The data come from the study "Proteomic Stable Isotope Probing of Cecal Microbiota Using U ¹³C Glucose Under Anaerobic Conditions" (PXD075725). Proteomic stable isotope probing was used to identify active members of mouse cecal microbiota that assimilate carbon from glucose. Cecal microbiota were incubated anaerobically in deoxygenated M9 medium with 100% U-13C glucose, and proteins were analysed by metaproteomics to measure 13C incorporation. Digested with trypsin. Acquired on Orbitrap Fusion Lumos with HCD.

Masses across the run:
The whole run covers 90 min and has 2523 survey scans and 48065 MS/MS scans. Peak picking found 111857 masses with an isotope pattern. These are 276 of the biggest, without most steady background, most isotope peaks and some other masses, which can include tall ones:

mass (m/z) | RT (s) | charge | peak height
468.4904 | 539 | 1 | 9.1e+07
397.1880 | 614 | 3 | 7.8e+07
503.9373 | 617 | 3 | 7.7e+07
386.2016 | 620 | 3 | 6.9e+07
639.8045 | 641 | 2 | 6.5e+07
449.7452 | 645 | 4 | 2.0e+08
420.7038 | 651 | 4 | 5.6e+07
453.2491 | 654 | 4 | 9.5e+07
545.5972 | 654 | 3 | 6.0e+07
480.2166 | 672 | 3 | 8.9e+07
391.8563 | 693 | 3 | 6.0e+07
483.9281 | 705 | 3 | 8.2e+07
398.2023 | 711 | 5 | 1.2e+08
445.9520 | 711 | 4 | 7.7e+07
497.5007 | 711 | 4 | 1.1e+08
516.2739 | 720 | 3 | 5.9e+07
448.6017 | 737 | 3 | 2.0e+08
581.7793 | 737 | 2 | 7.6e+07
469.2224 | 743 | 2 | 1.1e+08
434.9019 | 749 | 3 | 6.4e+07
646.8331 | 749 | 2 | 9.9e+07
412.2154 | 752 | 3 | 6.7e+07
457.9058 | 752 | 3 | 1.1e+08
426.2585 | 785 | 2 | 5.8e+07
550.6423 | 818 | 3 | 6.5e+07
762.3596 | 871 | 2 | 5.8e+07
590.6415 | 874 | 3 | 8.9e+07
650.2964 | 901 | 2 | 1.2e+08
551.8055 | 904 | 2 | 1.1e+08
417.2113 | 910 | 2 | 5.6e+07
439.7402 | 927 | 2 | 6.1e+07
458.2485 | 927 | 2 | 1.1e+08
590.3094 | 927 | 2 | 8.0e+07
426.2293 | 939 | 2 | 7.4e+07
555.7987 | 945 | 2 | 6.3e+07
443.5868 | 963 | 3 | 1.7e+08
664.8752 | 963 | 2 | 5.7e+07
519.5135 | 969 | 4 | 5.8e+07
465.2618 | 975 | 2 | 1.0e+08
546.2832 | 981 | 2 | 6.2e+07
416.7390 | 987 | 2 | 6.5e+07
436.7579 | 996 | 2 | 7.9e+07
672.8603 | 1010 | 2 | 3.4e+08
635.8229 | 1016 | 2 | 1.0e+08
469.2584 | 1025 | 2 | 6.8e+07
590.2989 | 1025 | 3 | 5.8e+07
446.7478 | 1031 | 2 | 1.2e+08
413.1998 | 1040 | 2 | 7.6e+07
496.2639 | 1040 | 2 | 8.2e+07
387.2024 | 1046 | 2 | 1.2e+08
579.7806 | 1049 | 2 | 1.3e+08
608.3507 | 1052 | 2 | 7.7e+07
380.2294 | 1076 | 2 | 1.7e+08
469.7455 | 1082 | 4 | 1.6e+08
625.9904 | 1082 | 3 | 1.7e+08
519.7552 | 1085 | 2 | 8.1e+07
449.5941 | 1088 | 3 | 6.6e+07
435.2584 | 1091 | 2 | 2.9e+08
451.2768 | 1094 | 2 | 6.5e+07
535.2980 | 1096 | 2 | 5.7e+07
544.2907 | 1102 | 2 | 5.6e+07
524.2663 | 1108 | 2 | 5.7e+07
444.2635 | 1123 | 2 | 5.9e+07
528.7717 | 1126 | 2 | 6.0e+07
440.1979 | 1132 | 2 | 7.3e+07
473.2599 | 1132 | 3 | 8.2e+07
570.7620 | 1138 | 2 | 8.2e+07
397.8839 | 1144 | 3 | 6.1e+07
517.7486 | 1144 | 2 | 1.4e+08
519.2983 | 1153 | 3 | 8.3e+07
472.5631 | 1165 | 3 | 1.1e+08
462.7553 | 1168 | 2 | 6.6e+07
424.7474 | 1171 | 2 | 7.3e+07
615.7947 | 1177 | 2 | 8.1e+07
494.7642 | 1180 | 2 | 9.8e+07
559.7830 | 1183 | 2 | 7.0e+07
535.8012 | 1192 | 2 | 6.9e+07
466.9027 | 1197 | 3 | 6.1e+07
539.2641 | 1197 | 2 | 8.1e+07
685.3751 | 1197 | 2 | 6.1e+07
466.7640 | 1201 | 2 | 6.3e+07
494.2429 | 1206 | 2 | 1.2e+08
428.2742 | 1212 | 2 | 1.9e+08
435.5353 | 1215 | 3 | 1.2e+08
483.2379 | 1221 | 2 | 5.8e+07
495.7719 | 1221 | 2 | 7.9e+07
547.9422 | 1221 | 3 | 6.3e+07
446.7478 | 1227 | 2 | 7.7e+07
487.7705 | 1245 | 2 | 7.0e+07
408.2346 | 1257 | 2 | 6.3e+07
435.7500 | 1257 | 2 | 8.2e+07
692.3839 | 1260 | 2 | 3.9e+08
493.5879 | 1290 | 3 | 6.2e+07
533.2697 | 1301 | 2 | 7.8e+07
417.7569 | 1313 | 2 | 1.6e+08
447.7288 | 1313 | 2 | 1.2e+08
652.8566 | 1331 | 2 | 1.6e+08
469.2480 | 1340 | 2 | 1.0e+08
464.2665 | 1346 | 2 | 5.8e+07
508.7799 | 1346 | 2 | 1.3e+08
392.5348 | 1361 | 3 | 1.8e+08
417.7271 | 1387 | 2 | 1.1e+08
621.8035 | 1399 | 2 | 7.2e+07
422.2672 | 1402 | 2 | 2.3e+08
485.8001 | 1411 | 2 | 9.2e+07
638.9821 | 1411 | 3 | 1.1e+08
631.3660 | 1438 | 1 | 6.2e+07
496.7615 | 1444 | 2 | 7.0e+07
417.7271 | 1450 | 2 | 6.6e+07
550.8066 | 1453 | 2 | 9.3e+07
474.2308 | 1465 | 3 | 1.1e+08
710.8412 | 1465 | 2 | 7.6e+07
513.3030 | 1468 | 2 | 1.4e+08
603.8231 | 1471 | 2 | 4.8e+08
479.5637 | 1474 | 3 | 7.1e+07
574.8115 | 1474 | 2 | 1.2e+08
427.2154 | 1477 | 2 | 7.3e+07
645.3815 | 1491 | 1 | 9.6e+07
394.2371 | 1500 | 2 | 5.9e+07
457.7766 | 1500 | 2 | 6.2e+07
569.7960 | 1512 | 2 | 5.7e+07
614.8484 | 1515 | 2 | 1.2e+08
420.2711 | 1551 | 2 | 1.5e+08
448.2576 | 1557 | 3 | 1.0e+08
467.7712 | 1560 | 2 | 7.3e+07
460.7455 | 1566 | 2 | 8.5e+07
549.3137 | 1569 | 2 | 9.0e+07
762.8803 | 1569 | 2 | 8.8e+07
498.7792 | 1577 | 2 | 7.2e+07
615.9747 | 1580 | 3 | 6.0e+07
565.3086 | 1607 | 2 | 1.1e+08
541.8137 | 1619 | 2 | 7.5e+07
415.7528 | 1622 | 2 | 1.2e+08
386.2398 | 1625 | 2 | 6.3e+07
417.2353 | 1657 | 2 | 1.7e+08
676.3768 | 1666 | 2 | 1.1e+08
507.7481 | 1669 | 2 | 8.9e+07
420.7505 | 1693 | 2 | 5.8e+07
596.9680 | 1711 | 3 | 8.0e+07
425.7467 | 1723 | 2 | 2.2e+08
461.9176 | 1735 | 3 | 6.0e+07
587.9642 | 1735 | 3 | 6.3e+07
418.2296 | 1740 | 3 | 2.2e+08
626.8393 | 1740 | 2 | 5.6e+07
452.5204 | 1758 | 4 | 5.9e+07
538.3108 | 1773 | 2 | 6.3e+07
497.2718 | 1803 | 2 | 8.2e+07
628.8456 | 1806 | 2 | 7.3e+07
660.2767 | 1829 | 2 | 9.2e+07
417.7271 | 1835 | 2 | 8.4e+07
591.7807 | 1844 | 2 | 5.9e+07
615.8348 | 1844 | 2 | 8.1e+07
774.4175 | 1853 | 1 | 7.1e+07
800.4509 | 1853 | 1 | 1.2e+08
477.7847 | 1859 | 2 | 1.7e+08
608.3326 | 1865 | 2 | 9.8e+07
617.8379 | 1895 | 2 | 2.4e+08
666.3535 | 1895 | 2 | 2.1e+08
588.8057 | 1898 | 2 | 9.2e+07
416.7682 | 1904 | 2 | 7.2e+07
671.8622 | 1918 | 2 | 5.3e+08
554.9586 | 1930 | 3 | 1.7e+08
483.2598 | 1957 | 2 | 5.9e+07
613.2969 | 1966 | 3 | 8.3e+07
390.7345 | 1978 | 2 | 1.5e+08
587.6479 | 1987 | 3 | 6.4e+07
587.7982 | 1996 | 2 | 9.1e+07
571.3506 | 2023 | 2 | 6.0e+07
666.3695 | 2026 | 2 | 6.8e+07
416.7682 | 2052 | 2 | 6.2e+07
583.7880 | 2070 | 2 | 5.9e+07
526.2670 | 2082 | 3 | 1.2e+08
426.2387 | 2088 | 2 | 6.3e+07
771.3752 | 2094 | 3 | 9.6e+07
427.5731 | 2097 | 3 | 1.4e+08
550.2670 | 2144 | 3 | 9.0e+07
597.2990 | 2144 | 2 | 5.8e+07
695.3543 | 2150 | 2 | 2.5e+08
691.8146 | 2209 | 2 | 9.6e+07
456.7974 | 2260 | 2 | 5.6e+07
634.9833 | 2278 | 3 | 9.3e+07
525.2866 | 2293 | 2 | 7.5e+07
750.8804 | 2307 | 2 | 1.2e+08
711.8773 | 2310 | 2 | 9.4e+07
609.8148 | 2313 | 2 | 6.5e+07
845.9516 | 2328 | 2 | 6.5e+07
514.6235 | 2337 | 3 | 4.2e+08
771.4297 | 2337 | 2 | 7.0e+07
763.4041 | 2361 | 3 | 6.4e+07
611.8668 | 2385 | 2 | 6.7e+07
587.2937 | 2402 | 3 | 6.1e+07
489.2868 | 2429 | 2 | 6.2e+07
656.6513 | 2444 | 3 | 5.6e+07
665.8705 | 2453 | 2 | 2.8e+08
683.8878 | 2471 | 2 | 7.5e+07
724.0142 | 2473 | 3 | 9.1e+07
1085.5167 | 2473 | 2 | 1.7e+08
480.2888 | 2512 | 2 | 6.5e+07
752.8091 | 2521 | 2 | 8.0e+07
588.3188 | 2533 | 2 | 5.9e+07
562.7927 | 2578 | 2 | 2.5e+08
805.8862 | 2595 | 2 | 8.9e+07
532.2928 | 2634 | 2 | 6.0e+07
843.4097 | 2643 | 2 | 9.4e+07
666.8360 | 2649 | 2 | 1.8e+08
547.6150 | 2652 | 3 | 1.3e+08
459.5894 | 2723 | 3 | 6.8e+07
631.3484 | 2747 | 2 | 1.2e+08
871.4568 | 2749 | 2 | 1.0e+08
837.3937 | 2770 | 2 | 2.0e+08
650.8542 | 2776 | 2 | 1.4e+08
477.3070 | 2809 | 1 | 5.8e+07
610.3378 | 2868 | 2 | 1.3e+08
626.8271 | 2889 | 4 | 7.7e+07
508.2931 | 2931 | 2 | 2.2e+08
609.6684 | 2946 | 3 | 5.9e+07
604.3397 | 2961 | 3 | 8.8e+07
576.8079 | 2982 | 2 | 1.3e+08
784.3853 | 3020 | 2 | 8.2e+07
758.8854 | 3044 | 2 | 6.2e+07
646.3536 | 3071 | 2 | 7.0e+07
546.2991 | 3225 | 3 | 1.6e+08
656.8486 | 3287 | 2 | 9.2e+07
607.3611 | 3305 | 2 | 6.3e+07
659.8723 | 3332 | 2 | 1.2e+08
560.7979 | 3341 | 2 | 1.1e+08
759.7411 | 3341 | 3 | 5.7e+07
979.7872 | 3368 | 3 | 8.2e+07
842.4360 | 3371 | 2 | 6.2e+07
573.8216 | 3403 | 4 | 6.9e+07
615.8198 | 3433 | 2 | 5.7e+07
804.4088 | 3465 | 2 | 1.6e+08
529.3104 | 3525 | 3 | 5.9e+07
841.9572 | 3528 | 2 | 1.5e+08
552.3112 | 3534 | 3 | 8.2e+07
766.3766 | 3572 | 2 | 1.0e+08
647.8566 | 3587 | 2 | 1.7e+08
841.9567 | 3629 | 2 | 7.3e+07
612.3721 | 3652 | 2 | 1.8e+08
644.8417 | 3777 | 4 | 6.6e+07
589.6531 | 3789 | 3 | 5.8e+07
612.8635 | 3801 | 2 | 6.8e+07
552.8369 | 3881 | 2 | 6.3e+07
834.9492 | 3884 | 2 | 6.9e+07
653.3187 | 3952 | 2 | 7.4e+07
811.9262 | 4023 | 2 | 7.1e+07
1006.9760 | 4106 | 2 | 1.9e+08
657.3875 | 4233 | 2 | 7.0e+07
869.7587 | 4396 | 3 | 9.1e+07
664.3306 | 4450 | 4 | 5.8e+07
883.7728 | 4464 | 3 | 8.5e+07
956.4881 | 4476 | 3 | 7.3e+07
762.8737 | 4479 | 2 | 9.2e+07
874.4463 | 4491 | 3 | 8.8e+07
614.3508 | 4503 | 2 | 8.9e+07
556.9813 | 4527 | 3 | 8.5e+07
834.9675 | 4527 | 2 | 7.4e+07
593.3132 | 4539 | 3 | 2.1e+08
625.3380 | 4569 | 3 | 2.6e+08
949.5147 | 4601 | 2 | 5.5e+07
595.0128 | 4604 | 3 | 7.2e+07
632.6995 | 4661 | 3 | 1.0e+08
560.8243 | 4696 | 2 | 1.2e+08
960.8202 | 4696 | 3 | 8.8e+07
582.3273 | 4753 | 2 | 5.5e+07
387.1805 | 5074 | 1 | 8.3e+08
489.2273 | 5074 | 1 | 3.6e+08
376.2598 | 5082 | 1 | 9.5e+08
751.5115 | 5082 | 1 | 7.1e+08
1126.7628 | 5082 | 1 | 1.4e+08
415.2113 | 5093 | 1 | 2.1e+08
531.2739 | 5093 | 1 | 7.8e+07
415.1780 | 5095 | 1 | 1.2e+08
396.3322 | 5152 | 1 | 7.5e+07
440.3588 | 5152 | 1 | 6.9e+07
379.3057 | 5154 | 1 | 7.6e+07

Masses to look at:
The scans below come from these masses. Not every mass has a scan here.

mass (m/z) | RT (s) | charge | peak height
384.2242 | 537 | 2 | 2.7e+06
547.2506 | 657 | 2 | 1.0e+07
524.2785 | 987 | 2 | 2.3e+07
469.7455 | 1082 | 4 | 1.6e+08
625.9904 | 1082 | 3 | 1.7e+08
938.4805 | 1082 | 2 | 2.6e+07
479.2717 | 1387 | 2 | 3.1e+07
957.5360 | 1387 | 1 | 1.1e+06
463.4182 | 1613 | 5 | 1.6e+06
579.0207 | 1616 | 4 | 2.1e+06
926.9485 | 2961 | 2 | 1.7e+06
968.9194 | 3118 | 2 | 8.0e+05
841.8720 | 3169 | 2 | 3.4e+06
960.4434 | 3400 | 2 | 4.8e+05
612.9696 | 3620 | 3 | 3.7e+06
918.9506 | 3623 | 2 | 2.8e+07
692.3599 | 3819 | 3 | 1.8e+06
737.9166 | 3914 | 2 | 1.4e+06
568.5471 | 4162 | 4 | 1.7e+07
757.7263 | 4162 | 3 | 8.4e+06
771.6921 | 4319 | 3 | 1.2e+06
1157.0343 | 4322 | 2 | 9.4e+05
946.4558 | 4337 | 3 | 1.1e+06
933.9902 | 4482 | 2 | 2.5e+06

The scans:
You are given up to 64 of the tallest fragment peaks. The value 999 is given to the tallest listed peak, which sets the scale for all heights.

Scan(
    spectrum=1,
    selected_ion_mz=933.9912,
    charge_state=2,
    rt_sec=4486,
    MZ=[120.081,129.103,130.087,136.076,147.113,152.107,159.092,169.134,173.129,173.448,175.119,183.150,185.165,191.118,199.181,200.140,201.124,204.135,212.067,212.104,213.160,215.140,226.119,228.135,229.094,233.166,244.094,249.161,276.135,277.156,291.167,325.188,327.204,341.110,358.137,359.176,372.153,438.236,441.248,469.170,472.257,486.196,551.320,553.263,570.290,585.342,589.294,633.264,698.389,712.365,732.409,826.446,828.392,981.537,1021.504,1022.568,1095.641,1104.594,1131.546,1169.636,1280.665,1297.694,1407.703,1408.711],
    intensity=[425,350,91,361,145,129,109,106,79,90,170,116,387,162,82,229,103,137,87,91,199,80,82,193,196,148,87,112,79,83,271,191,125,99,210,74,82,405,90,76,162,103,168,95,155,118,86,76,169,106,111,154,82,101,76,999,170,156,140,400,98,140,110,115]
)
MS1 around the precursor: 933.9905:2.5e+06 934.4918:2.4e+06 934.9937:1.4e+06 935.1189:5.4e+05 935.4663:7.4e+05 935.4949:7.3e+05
Call: IVNNEQFPVQFIFSGK
Posterior probability: 99%
Annotation: 147.11 is y1, 204.14 is y2, 291.17 is y3, 438.24 is y4, 551.32 is y5, 698.39 is y6, 826.45 is y7, 1022.57 is y9, 1169.64 is y10, 1297.69 is y11, 213.16 is b2, 327.20 is b3, 441.25 is b4, 570.29 is b5, 129.10 is y1-H2O, 130.09 is y1-NH3, 1280.67 is y11-NH3, 553.26 is b5-NH3, 828.39 is b7-NH3, 185.17 is a2, 200.14 is internal VQ-CO, 228.14 is internal VQ, 229.09 is internal NN, 244.09 is internal NE, 276.14 is internal QF, 325.19 is internal PVQ, 358.14 is internal NNE, 372.15 is internal NEQ, 472.26 is internal QFPV, 486.20 is internal NNEQ, 585.34 is internal PVQFI, 732.41 is internal PVQFIF, 120.08 is F immonium

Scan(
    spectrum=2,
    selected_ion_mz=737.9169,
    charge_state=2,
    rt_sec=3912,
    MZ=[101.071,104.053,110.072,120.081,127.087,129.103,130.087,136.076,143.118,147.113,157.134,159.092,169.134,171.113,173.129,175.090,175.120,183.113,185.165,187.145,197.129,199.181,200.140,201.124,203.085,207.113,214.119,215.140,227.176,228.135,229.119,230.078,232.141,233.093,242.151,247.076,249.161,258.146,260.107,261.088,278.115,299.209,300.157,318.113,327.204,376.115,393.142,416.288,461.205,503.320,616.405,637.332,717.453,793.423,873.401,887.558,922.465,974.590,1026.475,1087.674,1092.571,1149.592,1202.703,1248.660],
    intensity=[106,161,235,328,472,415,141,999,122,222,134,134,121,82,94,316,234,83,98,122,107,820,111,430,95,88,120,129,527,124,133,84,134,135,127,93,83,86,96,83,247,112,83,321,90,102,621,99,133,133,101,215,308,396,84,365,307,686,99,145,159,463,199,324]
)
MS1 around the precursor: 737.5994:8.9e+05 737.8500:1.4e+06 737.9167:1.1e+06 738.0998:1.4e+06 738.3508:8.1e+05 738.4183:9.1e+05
Call: LIVGGLEGVYEIGR
Posterior probability: 99%
Annotation: 175.12 is y1, 232.14 is y2, 637.33 is y5, 793.42 is y7, 922.47 is y8, 1092.57 is y10, 1149.59 is y11, 1248.66 is y12, 227.18 is b2, 199.18 is a2, 214.12 is internal VGG, 228.14 is internal GGL, 300.16 is internal GLE, 327.20 is internal IVGG, 136.08 is Y immonium

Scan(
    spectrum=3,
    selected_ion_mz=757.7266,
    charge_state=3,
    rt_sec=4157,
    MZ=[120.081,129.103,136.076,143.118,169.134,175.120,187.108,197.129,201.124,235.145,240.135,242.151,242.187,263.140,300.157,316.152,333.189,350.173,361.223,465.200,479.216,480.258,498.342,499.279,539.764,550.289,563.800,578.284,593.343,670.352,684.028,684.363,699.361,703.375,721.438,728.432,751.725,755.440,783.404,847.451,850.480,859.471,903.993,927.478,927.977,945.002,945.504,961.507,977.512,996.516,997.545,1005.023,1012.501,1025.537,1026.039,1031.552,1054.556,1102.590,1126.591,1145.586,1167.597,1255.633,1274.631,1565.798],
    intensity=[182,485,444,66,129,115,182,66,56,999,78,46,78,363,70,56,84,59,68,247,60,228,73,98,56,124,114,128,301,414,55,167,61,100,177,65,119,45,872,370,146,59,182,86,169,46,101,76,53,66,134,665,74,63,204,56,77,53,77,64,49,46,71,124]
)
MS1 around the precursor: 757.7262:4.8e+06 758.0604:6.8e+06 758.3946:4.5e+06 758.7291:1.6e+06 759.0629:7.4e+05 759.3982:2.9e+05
Call: YVSDIKPAAAEEFEKLFASR
Posterior probability: 99%
Annotation: 175.12 is y1, 333.19 is y3, 480.26 is y4, 593.34 is y5, 721.44 is y6, 361.22 is y6++, 850.48 is y7, 997.55 is y8, 499.28 is y8++, 1126.59 is y9, 563.80 is y9++, 1255.63 is y10, 699.36 is y12++, 1565.80 is y14, 783.40 is y14++, 847.45 is y15++, 903.99 is y16++, 961.51 is y17++, 1005.02 is y18++, 670.35 is y18+++, 1054.56 is y19++, 703.38 is y19+++, 263.14 is b2, 350.17 is b3, 465.20 is b4, 578.28 is b5, 945.50 is b9, 1145.59 is b11, 1274.63 is b12, 996.52 is b18-H2O++, 235.15 is a2, 550.29 is a5, 751.73 is prec-H2O+++, 187.11 is internal VS, 240.14 is internal PAA, 242.19 is internal IK, 316.15 is internal SDI, 120.08 is F immonium, 136.08 is Y immonium

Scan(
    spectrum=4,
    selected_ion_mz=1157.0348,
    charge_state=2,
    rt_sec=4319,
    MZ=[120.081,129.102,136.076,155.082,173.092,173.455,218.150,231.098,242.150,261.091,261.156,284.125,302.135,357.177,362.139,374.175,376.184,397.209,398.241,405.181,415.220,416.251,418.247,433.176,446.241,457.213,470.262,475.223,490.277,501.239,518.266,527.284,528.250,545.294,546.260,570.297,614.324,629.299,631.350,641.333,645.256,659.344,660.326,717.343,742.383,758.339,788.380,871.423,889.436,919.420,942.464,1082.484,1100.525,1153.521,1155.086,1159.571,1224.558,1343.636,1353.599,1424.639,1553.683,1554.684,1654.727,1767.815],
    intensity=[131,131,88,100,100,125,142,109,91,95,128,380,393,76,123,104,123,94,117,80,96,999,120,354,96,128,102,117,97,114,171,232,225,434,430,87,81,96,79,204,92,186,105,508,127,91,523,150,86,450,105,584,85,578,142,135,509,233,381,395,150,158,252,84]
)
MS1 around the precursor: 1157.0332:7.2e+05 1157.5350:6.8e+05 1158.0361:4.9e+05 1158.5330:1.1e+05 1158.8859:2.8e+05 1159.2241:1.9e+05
Call: ATEMLLTEAEAAYMAGDEPTAK
Posterior probability: 99%
Annotation: 218.15 is y2, 416.25 is y4, 545.29 is y5, 660.33 is y6, 717.34 is y7, 788.38 is y8, 919.42 is y9, 1082.48 is y10, 1153.52 is y11, 1224.56 is y12, 1353.60 is y13, 1424.64 is y14, 1553.68 is y15, 1654.73 is y16, 1767.82 is y17, 173.09 is b2, 302.14 is b3, 433.18 is b4, 546.26 is b5, 659.34 is b6, 889.44 is b8, 129.10 is y1-H2O, 398.24 is y4-H2O, 527.28 is y5-H2O, 155.08 is b2-H2O, 284.13 is b3-H2O, 528.25 is b5-H2O, 641.33 is b6-H2O, 742.38 is b7-H2O, 871.42 is b8-H2O, 942.46 is b9-H2O, 405.18 is a4, 518.27 is a5, 631.35 is a6, 231.10 is internal TE, 261.09 is internal EM, 362.14 is internal TEM, 374.18 is internal EML, 415.22 is internal LTEA, 475.22 is internal TEML, 136.08 is Y immonium, 1554.68 is y15 iso1

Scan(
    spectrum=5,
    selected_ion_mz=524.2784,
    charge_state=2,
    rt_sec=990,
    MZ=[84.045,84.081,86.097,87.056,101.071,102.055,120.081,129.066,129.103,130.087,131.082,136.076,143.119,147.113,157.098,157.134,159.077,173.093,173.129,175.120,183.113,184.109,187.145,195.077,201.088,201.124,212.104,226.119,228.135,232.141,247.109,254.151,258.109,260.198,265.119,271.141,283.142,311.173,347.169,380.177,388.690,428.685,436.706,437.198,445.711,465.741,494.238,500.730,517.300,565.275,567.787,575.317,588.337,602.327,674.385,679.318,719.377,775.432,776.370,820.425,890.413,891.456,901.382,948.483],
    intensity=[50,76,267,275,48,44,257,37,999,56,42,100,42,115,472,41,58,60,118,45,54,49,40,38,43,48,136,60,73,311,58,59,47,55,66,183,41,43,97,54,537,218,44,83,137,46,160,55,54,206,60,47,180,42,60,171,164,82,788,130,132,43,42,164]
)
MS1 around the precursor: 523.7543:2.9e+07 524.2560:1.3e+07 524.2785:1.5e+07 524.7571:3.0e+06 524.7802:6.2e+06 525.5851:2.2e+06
Call: VGATMAEQIK
Posterior probability: 99%
Annotation: 147.11 is y1, 260.20 is y2, 517.30 is y4, 588.34 is y5, 719.38 is y6, 820.43 is y7, 891.46 is y8, 948.48 is y9, 157.10 is b2, 228.14 is b3, 130.09 is y1-NH3, 465.74 is y9-H2O++, 311.17 is b4-H2O, 129.10 is a2, 84.05 is E-H2O immonium, 84.08 is K-NH3 immonium, 86.10 is L/I immonium, 101.07 is Q immonium, 102.06 is E immonium
Further peaks fit a co-eluting peptide: GVNPNAFDGR (2+), giving 175.12 is y1, 232.14 is y2, 271.14 is b3, 347.17 is y3, 494.24 is y4, 565.28 is y5, 679.32 is y6, 776.37 is y7, 890.41 is y8

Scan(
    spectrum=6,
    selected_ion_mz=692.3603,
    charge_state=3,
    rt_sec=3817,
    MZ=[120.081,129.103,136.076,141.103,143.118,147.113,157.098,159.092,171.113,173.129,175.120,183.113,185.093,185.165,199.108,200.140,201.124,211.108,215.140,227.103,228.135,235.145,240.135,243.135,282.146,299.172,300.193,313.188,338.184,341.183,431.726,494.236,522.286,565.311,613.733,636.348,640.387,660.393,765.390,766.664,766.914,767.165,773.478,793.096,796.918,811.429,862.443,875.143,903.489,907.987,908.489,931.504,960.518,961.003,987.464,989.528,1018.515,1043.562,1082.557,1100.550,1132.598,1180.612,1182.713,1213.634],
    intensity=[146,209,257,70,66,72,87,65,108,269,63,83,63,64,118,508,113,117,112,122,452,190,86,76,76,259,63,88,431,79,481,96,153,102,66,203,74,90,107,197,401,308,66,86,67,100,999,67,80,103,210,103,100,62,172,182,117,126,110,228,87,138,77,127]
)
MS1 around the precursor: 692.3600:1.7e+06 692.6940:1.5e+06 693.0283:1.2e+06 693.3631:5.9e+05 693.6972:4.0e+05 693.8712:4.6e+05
Call: LEKGETVDDLLPEAFATAR
Posterior probability: 90%
Annotation: 175.12 is y1, 565.31 is y5, 636.35 is y6, 765.39 is y7, 862.44 is y8, 431.73 is y8++, 243.14 is b2, 987.46 is b9, 494.24 is b9++, 1100.55 is b10, 1213.63 is b11, 215.14 is a2, 120.08 is F immonium

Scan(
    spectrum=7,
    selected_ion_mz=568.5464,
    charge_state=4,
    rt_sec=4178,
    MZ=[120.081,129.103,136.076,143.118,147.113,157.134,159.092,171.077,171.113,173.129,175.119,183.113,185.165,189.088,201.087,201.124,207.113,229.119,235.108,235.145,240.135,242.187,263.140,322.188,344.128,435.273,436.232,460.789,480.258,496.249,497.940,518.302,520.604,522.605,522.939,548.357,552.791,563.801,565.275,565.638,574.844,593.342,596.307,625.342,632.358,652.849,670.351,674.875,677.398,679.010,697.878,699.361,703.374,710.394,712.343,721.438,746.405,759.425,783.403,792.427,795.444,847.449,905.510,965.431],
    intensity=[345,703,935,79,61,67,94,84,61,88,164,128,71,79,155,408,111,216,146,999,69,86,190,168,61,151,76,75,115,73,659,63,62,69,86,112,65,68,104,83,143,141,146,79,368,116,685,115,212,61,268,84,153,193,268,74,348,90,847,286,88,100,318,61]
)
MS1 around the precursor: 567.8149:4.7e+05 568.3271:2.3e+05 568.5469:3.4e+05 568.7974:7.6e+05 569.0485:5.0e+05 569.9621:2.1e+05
Same neutral mass as scan 3, in a different charge state and at about the same time. Shared peaks include scan 3's y5, y6, y9++, y12++, y14++, y15++, y18+++ and y19+++.
Call: YVSDIKPAAAEEFEKLFASR
Posterior probability: 99%
Annotation: 175.12 is y1, 480.26 is y4, 593.34 is y5, 721.44 is y6, 563.80 is y9++, 699.36 is y12++, 783.40 is y14++, 522.61 is y14+++, 847.45 is y15++, 670.35 is y18+++, 703.37 is y19+++, 263.14 is b2, 235.15 is a2, 240.14 is internal PAA, 518.30 is internal FEKL, 120.08 is F immonium, 136.08 is Y immonium, 522.94 is y14+++ iso1

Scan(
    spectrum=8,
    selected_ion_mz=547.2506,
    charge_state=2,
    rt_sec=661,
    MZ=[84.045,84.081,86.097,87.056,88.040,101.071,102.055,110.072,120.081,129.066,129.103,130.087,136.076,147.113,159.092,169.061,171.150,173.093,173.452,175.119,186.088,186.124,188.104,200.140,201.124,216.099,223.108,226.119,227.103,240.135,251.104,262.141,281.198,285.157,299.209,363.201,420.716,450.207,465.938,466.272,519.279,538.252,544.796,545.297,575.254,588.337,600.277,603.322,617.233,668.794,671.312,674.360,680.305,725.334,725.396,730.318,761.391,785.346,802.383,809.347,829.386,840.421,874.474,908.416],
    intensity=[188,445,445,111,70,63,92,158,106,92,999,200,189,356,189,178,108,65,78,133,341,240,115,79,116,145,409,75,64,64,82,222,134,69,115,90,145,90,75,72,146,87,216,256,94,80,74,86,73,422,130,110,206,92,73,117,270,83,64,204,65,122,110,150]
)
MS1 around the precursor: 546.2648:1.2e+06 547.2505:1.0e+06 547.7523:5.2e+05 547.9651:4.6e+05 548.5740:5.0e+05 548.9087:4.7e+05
Call: GQVEGMETSR
Posterior probability: 80%
Annotation: 175.12 is y1, 363.20 is y3, 680.31 is y6, 809.35 is y7, 908.42 is y8, 186.09 is b2, 285.16 is b3, 169.06 is b2-NH3, 538.25 is prec-H2O++, 84.05 is E-H2O immonium, 101.07 is Q immonium, 102.06 is E immonium

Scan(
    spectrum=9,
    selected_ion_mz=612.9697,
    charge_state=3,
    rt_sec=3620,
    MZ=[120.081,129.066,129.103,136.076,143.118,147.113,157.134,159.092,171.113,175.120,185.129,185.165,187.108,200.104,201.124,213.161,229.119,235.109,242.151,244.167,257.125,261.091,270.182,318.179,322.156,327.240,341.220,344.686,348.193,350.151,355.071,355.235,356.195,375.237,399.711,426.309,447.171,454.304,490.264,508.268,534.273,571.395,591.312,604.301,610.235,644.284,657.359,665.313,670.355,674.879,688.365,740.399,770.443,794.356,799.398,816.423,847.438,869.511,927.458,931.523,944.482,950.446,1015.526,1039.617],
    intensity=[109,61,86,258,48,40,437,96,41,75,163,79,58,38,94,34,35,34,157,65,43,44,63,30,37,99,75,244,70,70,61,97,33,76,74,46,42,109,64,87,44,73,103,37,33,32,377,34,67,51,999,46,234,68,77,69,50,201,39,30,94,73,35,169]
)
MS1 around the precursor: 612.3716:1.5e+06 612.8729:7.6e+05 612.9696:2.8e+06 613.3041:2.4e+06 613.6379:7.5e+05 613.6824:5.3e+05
Call: ALYWMEVGAQPTDTVR
Posterior probability: 99%
Annotation: 175.12 is y1, 375.24 is y3, 490.26 is y4, 591.31 is y5, 688.37 is y6, 344.69 is y6++, 816.42 is y7, 944.48 is y9, 185.13 is b2, 348.19 is b3, 534.27 is b4, 665.31 is b5, 794.36 is b6, 950.45 is b8, 670.36 is y6-H2O, 799.40 is y7-NH3, 399.71 is y7-H2O++, 927.46 is y9-NH3, 157.13 is a2, 129.07 is internal GA, 200.10 is internal AQ, 201.12 is internal TV, 229.12 is internal EV, 257.13 is internal GAQ, 261.09 is internal ME, 322.16 is internal YW-CO, 350.15 is internal YW, 356.20 is internal VGAQ, 447.17 is internal WME, 610.24 is internal YWME, 136.08 is Y immonium, 159.09 is W immonium
Further peaks fit a co-eluting peptide: AIGLVIPELNGK (2+), giving 147.11 is y1, 242.15 is b3, 318.18 is y3, 355.24 is b4, 454.30 is b5, 657.36 is y6, 770.44 is y7, 869.51 is y8, 1039.62 is y10

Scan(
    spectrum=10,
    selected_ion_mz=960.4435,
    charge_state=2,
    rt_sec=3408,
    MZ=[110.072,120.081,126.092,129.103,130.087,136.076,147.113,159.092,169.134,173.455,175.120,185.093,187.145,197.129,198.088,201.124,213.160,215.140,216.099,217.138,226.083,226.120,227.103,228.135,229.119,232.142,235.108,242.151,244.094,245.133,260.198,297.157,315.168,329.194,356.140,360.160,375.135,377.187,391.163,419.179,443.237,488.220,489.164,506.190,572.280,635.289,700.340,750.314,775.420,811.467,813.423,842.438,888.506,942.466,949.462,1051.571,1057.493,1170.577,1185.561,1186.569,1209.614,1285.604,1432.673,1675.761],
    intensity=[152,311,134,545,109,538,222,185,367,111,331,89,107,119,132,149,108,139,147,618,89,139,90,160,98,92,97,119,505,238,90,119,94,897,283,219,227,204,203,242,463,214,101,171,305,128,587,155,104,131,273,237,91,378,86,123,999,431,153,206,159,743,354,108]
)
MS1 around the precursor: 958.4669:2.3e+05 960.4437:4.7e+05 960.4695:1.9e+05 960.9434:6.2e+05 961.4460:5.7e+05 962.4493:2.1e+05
Call: IMDQFDIDEIQENPGR
Posterior probability: 99%
Annotation: 175.12 is y1, 232.14 is y2, 329.19 is y3, 443.24 is y4, 572.28 is y5, 700.34 is y6, 813.42 is y7, 942.47 is y8, 1057.49 is y9, 1170.58 is y10, 1285.60 is y11, 1432.67 is y12, 1675.76 is y14, 245.13 is b2, 360.16 is b3, 488.22 is b4, 635.29 is b5, 750.31 is b6, 217.14 is a2, 201.12 is internal DI-CO, 216.10 is internal DQ-CO, 229.12 is internal DI, 242.15 is internal IQ, 244.09 is internal DQ, 375.14 is internal MDQ, 391.16 is internal DQF, 506.19 is internal DQFD, 120.08 is F immonium

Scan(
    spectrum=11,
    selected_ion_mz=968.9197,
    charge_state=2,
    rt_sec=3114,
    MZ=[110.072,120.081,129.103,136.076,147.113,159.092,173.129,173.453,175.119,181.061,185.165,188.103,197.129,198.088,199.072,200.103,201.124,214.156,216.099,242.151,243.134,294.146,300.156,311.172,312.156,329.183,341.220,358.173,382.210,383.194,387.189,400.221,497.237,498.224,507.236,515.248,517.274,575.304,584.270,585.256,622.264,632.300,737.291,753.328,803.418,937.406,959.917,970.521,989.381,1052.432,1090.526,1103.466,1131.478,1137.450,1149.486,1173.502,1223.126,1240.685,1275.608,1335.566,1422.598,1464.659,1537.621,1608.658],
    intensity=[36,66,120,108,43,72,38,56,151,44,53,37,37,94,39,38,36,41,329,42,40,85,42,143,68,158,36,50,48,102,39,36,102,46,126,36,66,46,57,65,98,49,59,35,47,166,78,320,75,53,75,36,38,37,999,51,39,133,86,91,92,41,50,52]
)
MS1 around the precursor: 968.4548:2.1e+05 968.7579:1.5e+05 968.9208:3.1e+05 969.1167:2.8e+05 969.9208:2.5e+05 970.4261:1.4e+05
Call: QSIADSWPDSLDDTC(+57.02)AR
Posterior probability: 99%
Annotation: 175.12 is y1, 507.24 is y4, 622.26 is y5, 737.29 is y6, 937.41 is y8, 1052.43 is y9, 1149.49 is y10, 1335.57 is y11, 1422.60 is y12, 1537.62 is y13, 1608.66 is y14, 216.10 is b2, 329.18 is b3, 400.22 is b4, 515.25 is b5, 1131.48 is y10-H2O, 198.09 is b2-H2O, 199.07 is b2-NH3, 311.17 is b3-H2O, 312.16 is b3-NH3, 382.21 is b4-H2O, 383.19 is b4-NH3, 497.24 is b5-H2O, 498.22 is b5-NH3, 584.27 is b6-H2O, 585.26 is b6-NH3, 188.10 is a2, 959.92 is prec-H2O++, 173.13 is internal SI-CO, 201.12 is internal SI, 300.16 is internal IAD, 387.19 is internal SIAD, 159.09 is W immonium
Further peaks fit a co-eluting peptide: SAAQLTGC(+57.02)WQTVDGIGDR (2+), giving 358.17 is b4, 517.27 is y5, 632.30 is y6, 1464.66 is y13

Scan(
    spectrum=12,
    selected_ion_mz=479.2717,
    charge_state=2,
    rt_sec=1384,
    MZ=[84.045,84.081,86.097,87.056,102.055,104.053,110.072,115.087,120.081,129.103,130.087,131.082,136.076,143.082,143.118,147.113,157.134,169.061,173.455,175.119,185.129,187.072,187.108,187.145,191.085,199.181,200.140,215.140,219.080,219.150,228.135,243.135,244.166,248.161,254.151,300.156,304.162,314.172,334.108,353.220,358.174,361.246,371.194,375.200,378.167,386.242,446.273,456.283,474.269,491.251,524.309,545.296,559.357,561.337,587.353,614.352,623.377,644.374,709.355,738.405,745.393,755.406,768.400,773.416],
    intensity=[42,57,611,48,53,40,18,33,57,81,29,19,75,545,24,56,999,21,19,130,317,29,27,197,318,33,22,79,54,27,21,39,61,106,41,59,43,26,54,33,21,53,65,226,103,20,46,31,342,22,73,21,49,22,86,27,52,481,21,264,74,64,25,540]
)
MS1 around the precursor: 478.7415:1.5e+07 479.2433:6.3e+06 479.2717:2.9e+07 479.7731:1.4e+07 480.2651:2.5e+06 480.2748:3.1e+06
Call: ALEGIVAER
Posterior probability: 99%
Annotation: 175.12 is y1, 304.16 is y2, 375.20 is y3, 474.27 is y4, 587.35 is y5, 644.37 is y6, 773.42 is y7, 185.13 is b2, 314.17 is b3, 371.19 is b4, 358.17 is y3-NH3, 755.41 is y7-H2O, 157.13 is a2, 169.06 is internal EG-H2O, 187.07 is internal EG, 215.14 is internal LE-CO, 243.14 is internal LE, 300.16 is internal LEG, 84.05 is E-H2O immonium, 86.10 is L/I immonium, 102.06 is E immonium

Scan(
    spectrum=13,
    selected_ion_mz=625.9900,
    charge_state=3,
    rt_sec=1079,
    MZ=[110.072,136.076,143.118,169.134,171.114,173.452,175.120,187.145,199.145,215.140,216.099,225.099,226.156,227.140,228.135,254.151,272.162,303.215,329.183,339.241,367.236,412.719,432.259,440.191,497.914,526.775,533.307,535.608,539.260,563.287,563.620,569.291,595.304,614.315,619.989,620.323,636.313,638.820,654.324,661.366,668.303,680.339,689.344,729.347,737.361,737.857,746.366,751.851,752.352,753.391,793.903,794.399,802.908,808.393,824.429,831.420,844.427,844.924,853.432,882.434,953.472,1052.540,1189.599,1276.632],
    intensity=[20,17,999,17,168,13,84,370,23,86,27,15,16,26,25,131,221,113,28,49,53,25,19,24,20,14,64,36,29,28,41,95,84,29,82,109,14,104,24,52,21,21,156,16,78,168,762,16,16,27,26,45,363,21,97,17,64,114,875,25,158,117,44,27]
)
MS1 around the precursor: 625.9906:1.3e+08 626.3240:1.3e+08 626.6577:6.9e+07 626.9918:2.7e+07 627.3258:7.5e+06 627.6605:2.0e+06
Call: GITINTSHVEYQTEKR
Posterior probability: 99%
Annotation: 175.12 is y1, 303.22 is y2, 432.26 is y3, 533.31 is y4, 661.37 is y5, 953.47 is y7, 1189.60 is y9, 595.30 is y9++, 1276.63 is y10, 638.82 is y10++, 689.34 is y11++, 746.37 is y12++, 802.91 is y13++, 535.61 is y13+++, 853.43 is y14++, 569.29 is y14+++, 171.11 is b2, 272.16 is b3, 824.43 is b8, 412.72 is b8++, 1052.54 is b10, 526.78 is b10++, 680.34 is y11-H2O++, 737.36 is y12-H2O++, 737.86 is y12-NH3++, 793.90 is y13-H2O++, 794.40 is y13-NH3++, 844.43 is y14-H2O++, 844.92 is y14-NH3++, 254.15 is b3-H2O, 367.24 is b4-H2O, 143.12 is a2, 619.99 is prec-H2O+++, 620.32 is prec-NH3+++, 187.15 is internal IT-CO, 215.14 is internal IT, 216.10 is internal NT, 225.10 is internal SH, 228.14 is internal IN, 329.18 is internal TIN, 440.19 is internal NTSH, 110.07 is H immonium, 136.08 is Y immonium

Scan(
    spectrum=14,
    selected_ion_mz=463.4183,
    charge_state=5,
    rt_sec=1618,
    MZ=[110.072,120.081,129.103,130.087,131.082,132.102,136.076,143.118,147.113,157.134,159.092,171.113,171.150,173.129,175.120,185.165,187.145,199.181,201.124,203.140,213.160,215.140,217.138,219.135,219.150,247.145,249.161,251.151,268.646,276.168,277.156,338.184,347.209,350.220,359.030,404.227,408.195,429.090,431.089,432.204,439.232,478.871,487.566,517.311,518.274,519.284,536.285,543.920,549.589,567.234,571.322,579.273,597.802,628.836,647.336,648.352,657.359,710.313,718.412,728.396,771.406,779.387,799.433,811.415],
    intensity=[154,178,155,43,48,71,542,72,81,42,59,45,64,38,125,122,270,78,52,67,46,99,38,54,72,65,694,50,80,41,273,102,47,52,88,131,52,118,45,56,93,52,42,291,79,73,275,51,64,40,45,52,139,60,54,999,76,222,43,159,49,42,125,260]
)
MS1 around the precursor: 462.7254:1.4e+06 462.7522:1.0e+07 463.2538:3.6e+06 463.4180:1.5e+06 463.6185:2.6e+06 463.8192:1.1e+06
Call: VIHAGWDYGHNTHASMPTYR
Posterior probability: 90%
Annotation: 175.12 is y1, 338.18 is y2, 439.23 is y3, 536.29 is y4, 268.65 is y4++, 213.16 is b2, 350.22 is b3, 779.39 is b7, 549.59 is b15+++, 518.27 is y4-H2O, 185.17 is a2, 110.07 is H immonium, 136.08 is Y immonium, 159.09 is W immonium

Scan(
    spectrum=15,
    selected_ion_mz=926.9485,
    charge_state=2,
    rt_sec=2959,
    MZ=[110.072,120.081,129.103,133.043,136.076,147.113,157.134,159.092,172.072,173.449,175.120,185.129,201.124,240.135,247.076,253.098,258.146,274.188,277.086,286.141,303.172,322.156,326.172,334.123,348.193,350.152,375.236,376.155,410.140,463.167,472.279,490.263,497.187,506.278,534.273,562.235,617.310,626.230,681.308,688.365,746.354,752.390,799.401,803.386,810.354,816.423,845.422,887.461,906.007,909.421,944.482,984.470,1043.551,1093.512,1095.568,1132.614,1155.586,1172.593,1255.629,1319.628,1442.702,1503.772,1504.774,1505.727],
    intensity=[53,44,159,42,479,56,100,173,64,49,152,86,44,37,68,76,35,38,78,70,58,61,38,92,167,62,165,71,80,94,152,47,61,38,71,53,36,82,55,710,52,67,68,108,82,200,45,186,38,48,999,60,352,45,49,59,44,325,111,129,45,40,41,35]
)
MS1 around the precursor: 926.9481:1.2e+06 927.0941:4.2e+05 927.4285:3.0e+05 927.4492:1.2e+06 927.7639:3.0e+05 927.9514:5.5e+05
Against scan 9, the neutral mass is about 16.00 Da heavier. Shared peaks include scan 9's b3, b4, y1, y3, y4, y6, y7 and y9. Moved by the same mass: that scan's b5 to 681.31, b6 to 810.35.
Call: ALYWM(+15.99)EVGAQPTDTVR
Posterior probability: 99%
Annotation: 175.12 is y1, 274.19 is y2, 375.24 is y3, 490.26 is y4, 688.37 is y6, 816.42 is y7, 887.46 is y8, 944.48 is y9, 1043.55 is y10, 1172.59 is y11, 1319.63 is y12, 185.13 is b2, 348.19 is b3, 534.27 is b4, 681.31 is b5, 810.35 is b6, 909.42 is b7, 799.40 is y7-NH3, 1255.63 is y12-CH4SO, 617.31 is b5-CH4SO, 746.35 is b6-CH4SO, 845.42 is b7-CH4SO, 157.13 is a2, 506.28 is a4, 201.12 is internal TV, 277.09 is internal M(+15.99)E, 286.14 is internal EVG, 322.16 is internal YW-CO, 334.12 is internal WM(+15.99), 350.15 is internal YW, 376.16 is internal M(+15.99)EV, 463.17 is internal WM(+15.99)E, 497.19 is internal YWM(+15.99), 562.24 is internal WM(+15.99)EV, 626.23 is internal YWM(+15.99)E, 136.08 is Y immonium, 159.09 is W immonium

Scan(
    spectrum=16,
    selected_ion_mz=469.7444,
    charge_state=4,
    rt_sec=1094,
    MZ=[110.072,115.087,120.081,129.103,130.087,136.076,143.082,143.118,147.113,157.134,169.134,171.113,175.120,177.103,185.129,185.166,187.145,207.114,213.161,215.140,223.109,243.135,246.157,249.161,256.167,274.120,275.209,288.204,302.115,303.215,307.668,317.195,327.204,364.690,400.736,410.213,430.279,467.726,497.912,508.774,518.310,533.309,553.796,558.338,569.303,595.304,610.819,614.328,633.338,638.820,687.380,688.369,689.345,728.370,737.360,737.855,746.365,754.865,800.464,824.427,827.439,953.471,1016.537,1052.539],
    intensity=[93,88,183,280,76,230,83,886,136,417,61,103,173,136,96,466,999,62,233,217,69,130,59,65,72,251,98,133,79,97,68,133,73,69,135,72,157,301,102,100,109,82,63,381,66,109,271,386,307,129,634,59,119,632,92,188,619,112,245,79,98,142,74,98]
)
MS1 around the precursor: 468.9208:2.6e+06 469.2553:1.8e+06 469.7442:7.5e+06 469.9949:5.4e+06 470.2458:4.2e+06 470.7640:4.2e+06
The same neutral mass as scan 13, in a different charge state and at about the same time. The peaks in common include that scan's y1, y2, y4, y7, y9++, y10++, y11++ and y12++.
Call: GITINTSHVEYQTEKR
Posterior probability: 99%
Annotation: 175.12 is y1, 303.22 is y2, 533.31 is y4, 953.47 is y7, 595.30 is y9++, 638.82 is y10++, 689.35 is y11++, 746.37 is y12++, 497.91 is y12+++, 171.11 is b2, 824.43 is b8, 1052.54 is b10, 737.36 is y12-H2O++, 737.86 is y12-NH3++, 143.12 is a2, 110.07 is H immonium, 136.08 is Y immonium

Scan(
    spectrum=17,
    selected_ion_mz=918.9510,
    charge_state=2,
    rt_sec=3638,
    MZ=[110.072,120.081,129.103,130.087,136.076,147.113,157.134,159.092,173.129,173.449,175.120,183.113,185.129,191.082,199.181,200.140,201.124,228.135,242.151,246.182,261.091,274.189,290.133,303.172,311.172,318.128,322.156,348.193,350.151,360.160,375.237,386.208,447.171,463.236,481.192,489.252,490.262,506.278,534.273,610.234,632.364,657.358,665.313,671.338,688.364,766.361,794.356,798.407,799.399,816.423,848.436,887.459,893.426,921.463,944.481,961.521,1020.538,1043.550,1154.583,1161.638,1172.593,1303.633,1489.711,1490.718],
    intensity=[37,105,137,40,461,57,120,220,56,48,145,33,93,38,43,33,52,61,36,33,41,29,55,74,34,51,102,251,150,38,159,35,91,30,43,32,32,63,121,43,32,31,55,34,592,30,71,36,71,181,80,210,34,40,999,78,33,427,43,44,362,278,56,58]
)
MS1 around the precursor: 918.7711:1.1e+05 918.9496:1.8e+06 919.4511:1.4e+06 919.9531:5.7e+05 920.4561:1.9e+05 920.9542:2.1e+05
The same neutral mass as scan 9, at another charge and at about the same time. Shared peaks include scan 9's b5, b6, y1, y3, y4, y6, y7 and y9.
Call: ALYWMEVGAQPTDTVR
Posterior probability: 99%
Annotation: 175.12 is y1, 274.19 is y2, 375.24 is y3, 490.26 is y4, 688.36 is y6, 816.42 is y7, 887.46 is y8, 944.48 is y9, 1043.55 is y10, 1172.59 is y11, 1303.63 is y12, 1489.71 is y13, 185.13 is b2, 348.19 is b3, 534.27 is b4, 665.31 is b5, 794.36 is b6, 893.43 is b7, 671.34 is y6-NH3, 798.41 is y7-H2O, 799.40 is y7-NH3, 1154.58 is y11-H2O, 157.13 is a2, 506.28 is a4, 766.36 is a6, 173.13 is internal TV-CO, 183.11 is internal TV-H2O, 201.12 is internal TV, 228.14 is internal VGA, 261.09 is internal ME, 290.13 is internal WM-CO, 318.13 is internal WM, 322.16 is internal YW-CO, 350.15 is internal YW, 360.16 is internal MEV, 447.17 is internal WME, 463.24 is internal LYW, 481.19 is internal YWM, 610.23 is internal YWME, 136.08 is Y immonium, 159.09 is W immonium, 1490.72 is y13 iso1

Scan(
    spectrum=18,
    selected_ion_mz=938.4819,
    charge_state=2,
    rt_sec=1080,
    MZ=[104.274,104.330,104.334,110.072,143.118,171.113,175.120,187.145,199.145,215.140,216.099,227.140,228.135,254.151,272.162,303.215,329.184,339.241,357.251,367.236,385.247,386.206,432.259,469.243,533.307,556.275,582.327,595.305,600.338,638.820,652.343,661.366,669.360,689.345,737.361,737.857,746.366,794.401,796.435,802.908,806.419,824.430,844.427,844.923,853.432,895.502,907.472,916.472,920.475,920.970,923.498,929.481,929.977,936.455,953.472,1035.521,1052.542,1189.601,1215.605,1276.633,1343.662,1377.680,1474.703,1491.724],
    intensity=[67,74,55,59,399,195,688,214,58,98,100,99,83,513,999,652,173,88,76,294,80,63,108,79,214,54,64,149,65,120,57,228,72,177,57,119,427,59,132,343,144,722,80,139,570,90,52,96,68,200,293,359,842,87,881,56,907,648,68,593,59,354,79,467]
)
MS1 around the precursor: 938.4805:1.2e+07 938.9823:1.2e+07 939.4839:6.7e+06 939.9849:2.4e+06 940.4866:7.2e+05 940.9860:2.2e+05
The same neutral mass as scan 16, at another charge and at about the same time. The peaks in common include scan 16's y1, y2, y4, y7, y9++, y10++, y11++ and y12++.
Call: GITINTSHVEYQTEKR
Posterior probability: 99%
Annotation: 175.12 is y1, 303.22 is y2, 432.26 is y3, 533.31 is y4, 661.37 is y5, 953.47 is y7, 1189.60 is y9, 595.31 is y9++, 1276.63 is y10, 638.82 is y10++, 1377.68 is y11, 689.35 is y11++, 1491.72 is y12, 746.37 is y12++, 802.91 is y13++, 853.43 is y14++, 171.11 is b2, 272.16 is b3, 385.25 is b4, 600.34 is b6, 824.43 is b8, 923.50 is b9, 1052.54 is b10, 1215.61 is b11, 1343.66 is b12, 936.46 is y7-NH3, 1474.70 is y12-NH3, 737.36 is y12-H2O++, 737.86 is y12-NH3++, 794.40 is y13-NH3++, 844.43 is y14-H2O++, 844.92 is y14-NH3++, 254.15 is b3-H2O, 367.24 is b4-H2O, 582.33 is b6-H2O, 669.36 is b7-H2O, 806.42 is b8-H2O, 1035.52 is b10-NH3, 143.12 is a2, 357.25 is a4, 796.44 is a8, 895.50 is a9, 929.48 is prec-H2O++, 929.98 is prec-NH3++, 187.15 is internal IT-CO, 215.14 is internal IT, 216.10 is internal NT, 228.14 is internal IN, 329.18 is internal TIN, 110.07 is H immonium

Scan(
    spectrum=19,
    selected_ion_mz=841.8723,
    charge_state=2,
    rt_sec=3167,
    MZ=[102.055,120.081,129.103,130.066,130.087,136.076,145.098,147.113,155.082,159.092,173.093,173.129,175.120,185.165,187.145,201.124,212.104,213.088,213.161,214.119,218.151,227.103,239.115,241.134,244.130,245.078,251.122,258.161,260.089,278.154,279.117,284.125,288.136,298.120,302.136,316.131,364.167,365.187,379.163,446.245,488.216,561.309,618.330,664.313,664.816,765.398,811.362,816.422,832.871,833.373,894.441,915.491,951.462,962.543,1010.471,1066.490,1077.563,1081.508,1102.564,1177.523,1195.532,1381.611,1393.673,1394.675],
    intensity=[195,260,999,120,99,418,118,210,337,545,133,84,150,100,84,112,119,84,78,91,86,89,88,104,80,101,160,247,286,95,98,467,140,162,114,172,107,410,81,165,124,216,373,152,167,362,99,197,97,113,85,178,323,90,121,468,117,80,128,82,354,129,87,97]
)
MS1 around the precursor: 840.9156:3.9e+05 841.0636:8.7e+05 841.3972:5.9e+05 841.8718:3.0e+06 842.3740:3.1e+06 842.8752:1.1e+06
Call: ATEWEDGEFGPVSMK
Posterior probability: 99%
Annotation: 147.11 is y1, 278.15 is y2, 365.19 is y3, 561.31 is y5, 618.33 is y6, 765.40 is y7, 894.44 is y8, 951.46 is y9, 1066.49 is y10, 1195.53 is y11, 1381.61 is y12, 173.09 is b2, 302.14 is b3, 488.22 is b4, 129.10 is y1-H2O, 130.09 is y1-NH3, 446.25 is y4-H2O, 1177.52 is y11-H2O, 155.08 is b2-H2O, 284.13 is b3-H2O, 145.10 is a2, 832.87 is prec-H2O++, 245.08 is internal ED, 288.14 is internal EW-CO, 298.12 is internal EW-H2O, 316.13 is internal EW, 102.06 is E immonium, 120.08 is F immonium, 159.09 is W immonium, 833.37 is prec-H2O++ iso1

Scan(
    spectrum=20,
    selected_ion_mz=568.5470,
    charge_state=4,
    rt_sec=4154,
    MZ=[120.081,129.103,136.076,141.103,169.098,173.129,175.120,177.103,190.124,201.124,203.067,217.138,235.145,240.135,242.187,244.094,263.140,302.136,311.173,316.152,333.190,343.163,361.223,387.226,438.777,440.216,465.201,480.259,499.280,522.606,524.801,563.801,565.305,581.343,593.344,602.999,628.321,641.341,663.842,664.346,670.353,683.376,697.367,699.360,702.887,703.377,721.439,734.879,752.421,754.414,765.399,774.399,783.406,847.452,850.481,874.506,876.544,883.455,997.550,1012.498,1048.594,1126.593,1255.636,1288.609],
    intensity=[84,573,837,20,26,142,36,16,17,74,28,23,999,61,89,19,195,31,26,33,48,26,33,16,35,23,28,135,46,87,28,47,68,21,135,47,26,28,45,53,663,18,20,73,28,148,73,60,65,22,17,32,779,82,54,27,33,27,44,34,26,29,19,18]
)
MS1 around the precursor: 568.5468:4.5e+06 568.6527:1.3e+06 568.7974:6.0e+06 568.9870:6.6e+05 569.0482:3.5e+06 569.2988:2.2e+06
The same neutral mass as scan 3, in a different charge state and at about the same time. Shared peaks include that scan's y9, y9++, y10, y12++, y14++, y15++, y18+++ and y19+++.
Call: YVSDIKPAAAEEFEKLFASR
Posterior probability: 99%
Annotation: 175.12 is y1, 333.19 is y3, 480.26 is y4, 593.34 is y5, 721.44 is y6, 361.22 is y6++, 850.48 is y7, 997.55 is y8, 499.28 is y8++, 1126.59 is y9, 563.80 is y9++, 1255.64 is y10, 628.32 is y10++, 663.84 is y11++, 699.36 is y12++, 734.88 is y13++, 783.41 is y14++, 522.61 is y14+++, 847.45 is y15++, 565.31 is y15+++, 603.00 is y16+++, 641.34 is y17+++, 670.35 is y18+++, 703.38 is y19+++, 263.14 is b2, 465.20 is b4, 774.40 is y14-H2O++, 235.15 is a2, 141.10 is internal PA-CO, 169.10 is internal PA, 203.07 is internal SD, 240.14 is internal PAA, 242.19 is internal IK, 302.14 is internal VSD, 311.17 is internal PAAA, 316.15 is internal SDI, 343.16 is internal AAAE, 440.22 is internal PAAAE, 120.08 is F immonium, 136.08 is Y immonium, 664.35 is y11++ iso1

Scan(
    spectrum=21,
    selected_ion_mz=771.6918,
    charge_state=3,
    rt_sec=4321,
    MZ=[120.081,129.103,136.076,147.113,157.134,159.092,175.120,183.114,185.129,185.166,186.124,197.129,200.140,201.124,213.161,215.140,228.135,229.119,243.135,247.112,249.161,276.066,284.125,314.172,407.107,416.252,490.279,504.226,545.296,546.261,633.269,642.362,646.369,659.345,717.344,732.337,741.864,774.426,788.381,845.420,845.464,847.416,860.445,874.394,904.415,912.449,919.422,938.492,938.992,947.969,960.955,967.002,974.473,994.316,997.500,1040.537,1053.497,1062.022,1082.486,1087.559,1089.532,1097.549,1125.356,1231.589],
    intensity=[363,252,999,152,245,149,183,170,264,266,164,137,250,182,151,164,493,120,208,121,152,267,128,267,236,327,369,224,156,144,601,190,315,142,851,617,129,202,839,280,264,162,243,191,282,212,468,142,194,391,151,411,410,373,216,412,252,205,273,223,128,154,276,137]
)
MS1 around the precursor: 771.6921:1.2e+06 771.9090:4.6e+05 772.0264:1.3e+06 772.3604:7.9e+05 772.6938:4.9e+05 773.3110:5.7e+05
Same neutral mass as scan 4, at another charge and at about the same time. Shared peaks include scan 4's b5, b6, y4, y5, y7, y8, y9 and y10.
Call: ATEMLLTEAEAAYMAGDEPTAK
Posterior probability: 90%
Annotation: 147.11 is y1, 416.25 is y4, 545.30 is y5, 717.34 is y7, 788.38 is y8, 919.42 is y9, 1082.49 is y10, 546.26 is b5, 659.35 is b6, 1231.59 is b12, 129.10 is y1-H2O, 200.14 is y2-H2O, 201.12 is y2-NH3, 284.13 is b3-H2O, 136.08 is Y immonium

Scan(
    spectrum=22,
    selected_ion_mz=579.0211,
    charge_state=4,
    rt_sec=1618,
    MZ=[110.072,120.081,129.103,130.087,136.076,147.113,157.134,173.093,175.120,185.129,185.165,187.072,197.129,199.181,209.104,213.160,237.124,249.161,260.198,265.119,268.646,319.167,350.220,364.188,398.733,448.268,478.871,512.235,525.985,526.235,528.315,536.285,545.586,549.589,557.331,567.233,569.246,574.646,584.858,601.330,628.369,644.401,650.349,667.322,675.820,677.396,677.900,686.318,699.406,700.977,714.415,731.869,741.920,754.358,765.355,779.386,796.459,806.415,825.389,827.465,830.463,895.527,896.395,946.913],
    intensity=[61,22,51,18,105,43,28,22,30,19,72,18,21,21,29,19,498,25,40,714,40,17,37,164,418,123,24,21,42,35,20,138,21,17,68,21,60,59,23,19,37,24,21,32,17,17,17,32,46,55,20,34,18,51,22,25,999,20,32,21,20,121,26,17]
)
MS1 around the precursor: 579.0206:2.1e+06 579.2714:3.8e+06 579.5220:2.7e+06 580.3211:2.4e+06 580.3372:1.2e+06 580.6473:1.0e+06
The same neutral mass as scan 14, at another charge and at about the same time. The peaks in common include that scan's b2, b3, b7, b15+++, y1, y4 and y4++.
Call: VIHAGWDYGHNTHASMPTYR
Posterior probability: 99%
Annotation: 175.12 is y1, 536.29 is y4, 268.65 is y4++, 667.32 is y5, 754.36 is y6, 825.39 is y7, 686.32 is y12++, 512.24 is y13+++, 946.91 is y16++, 700.98 is y18+++, 525.99 is y18++++, 213.16 is b2, 350.22 is b3, 779.39 is b7, 549.59 is b15+++, 185.17 is a2, 110.07 is H immonium, 136.08 is Y immonium, 526.24 is y18++++ iso1

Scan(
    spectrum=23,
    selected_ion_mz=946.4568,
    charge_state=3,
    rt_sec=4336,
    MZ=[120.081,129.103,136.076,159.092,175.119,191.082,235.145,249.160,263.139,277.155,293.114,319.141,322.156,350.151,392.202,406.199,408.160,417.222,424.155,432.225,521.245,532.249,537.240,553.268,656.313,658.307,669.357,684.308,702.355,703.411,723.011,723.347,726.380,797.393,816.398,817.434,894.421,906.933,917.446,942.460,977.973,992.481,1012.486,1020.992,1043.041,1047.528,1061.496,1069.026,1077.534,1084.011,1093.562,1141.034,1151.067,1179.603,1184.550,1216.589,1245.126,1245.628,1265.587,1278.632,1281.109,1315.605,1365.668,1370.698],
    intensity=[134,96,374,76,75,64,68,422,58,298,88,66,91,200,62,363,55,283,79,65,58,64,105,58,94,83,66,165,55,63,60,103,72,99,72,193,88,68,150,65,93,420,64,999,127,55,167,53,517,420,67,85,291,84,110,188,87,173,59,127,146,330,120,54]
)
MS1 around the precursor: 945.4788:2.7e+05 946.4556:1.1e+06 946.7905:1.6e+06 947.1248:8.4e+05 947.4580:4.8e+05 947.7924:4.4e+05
Call: LYEMFLGPVEQSKPWDTNGIDGANR
Posterior probability: 99%
Annotation: 175.12 is y1, 417.22 is y4, 532.25 is y5, 702.36 is y7, 816.40 is y8, 917.45 is y9, 1315.61 is y12, 658.31 is y12++, 894.42 is y16++, 992.48 is y18++, 1020.99 is y19++, 1077.53 is y20++, 1151.07 is y21++, 1216.59 is y22++, 1281.11 is y23++, 277.16 is b2, 406.20 is b3, 537.24 is b4, 684.31 is b5, 797.39 is b6, 1012.49 is y19-NH3++, 1069.03 is y20-NH3++, 249.16 is a2, 656.31 is a5, 293.11 is internal YE, 392.20 is internal MFL, 408.16 is internal EMF, 424.16 is internal YEM, 521.25 is internal EMFL, 669.36 is internal PVEQSK, 120.08 is F immonium, 136.08 is Y immonium, 159.09 is W immonium

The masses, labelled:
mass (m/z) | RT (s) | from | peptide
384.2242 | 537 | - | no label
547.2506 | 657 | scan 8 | GQVEGMETSR (uncertain)
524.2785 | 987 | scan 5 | VGATMAEQIK
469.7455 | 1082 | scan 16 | GITINTSHVEYQTEKR
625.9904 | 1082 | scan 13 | GITINTSHVEYQTEKR
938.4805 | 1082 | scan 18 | GITINTSHVEYQTEKR
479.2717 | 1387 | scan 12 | ALEGIVAER
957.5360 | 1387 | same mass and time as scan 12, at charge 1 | ALEGIVAER
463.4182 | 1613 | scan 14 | VIHAGWDYGHNTHASMPTYR
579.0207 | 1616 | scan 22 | VIHAGWDYGHNTHASMPTYR
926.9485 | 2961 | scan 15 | ALYWM(+15.99)EVGAQPTDTVR
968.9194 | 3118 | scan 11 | QSIADSWPDSLDDTC(+57.02)AR
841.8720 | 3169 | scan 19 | ATEWEDGEFGPVSMK
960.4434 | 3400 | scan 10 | IMDQFDIDEIQENPGR
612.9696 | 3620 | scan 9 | ALYWMEVGAQPTDTVR
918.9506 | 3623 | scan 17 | ALYWMEVGAQPTDTVR
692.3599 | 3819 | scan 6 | LEKGETVDDLLPEAFATAR
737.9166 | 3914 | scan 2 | LIVGGLEGVYEIGR
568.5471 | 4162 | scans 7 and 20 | YVSDIKPAAAEEFEKLFASR
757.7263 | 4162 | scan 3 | YVSDIKPAAAEEFEKLFASR
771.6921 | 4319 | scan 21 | ATEMLLTEAEAAYMAGDEPTAK
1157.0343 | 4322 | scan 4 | ATEMLLTEAEAAYMAGDEPTAK
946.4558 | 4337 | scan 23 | LYEMFLGPVEQSKPWDTNGIDGANR
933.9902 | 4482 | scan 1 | IVNNEQFPVQFIFSGK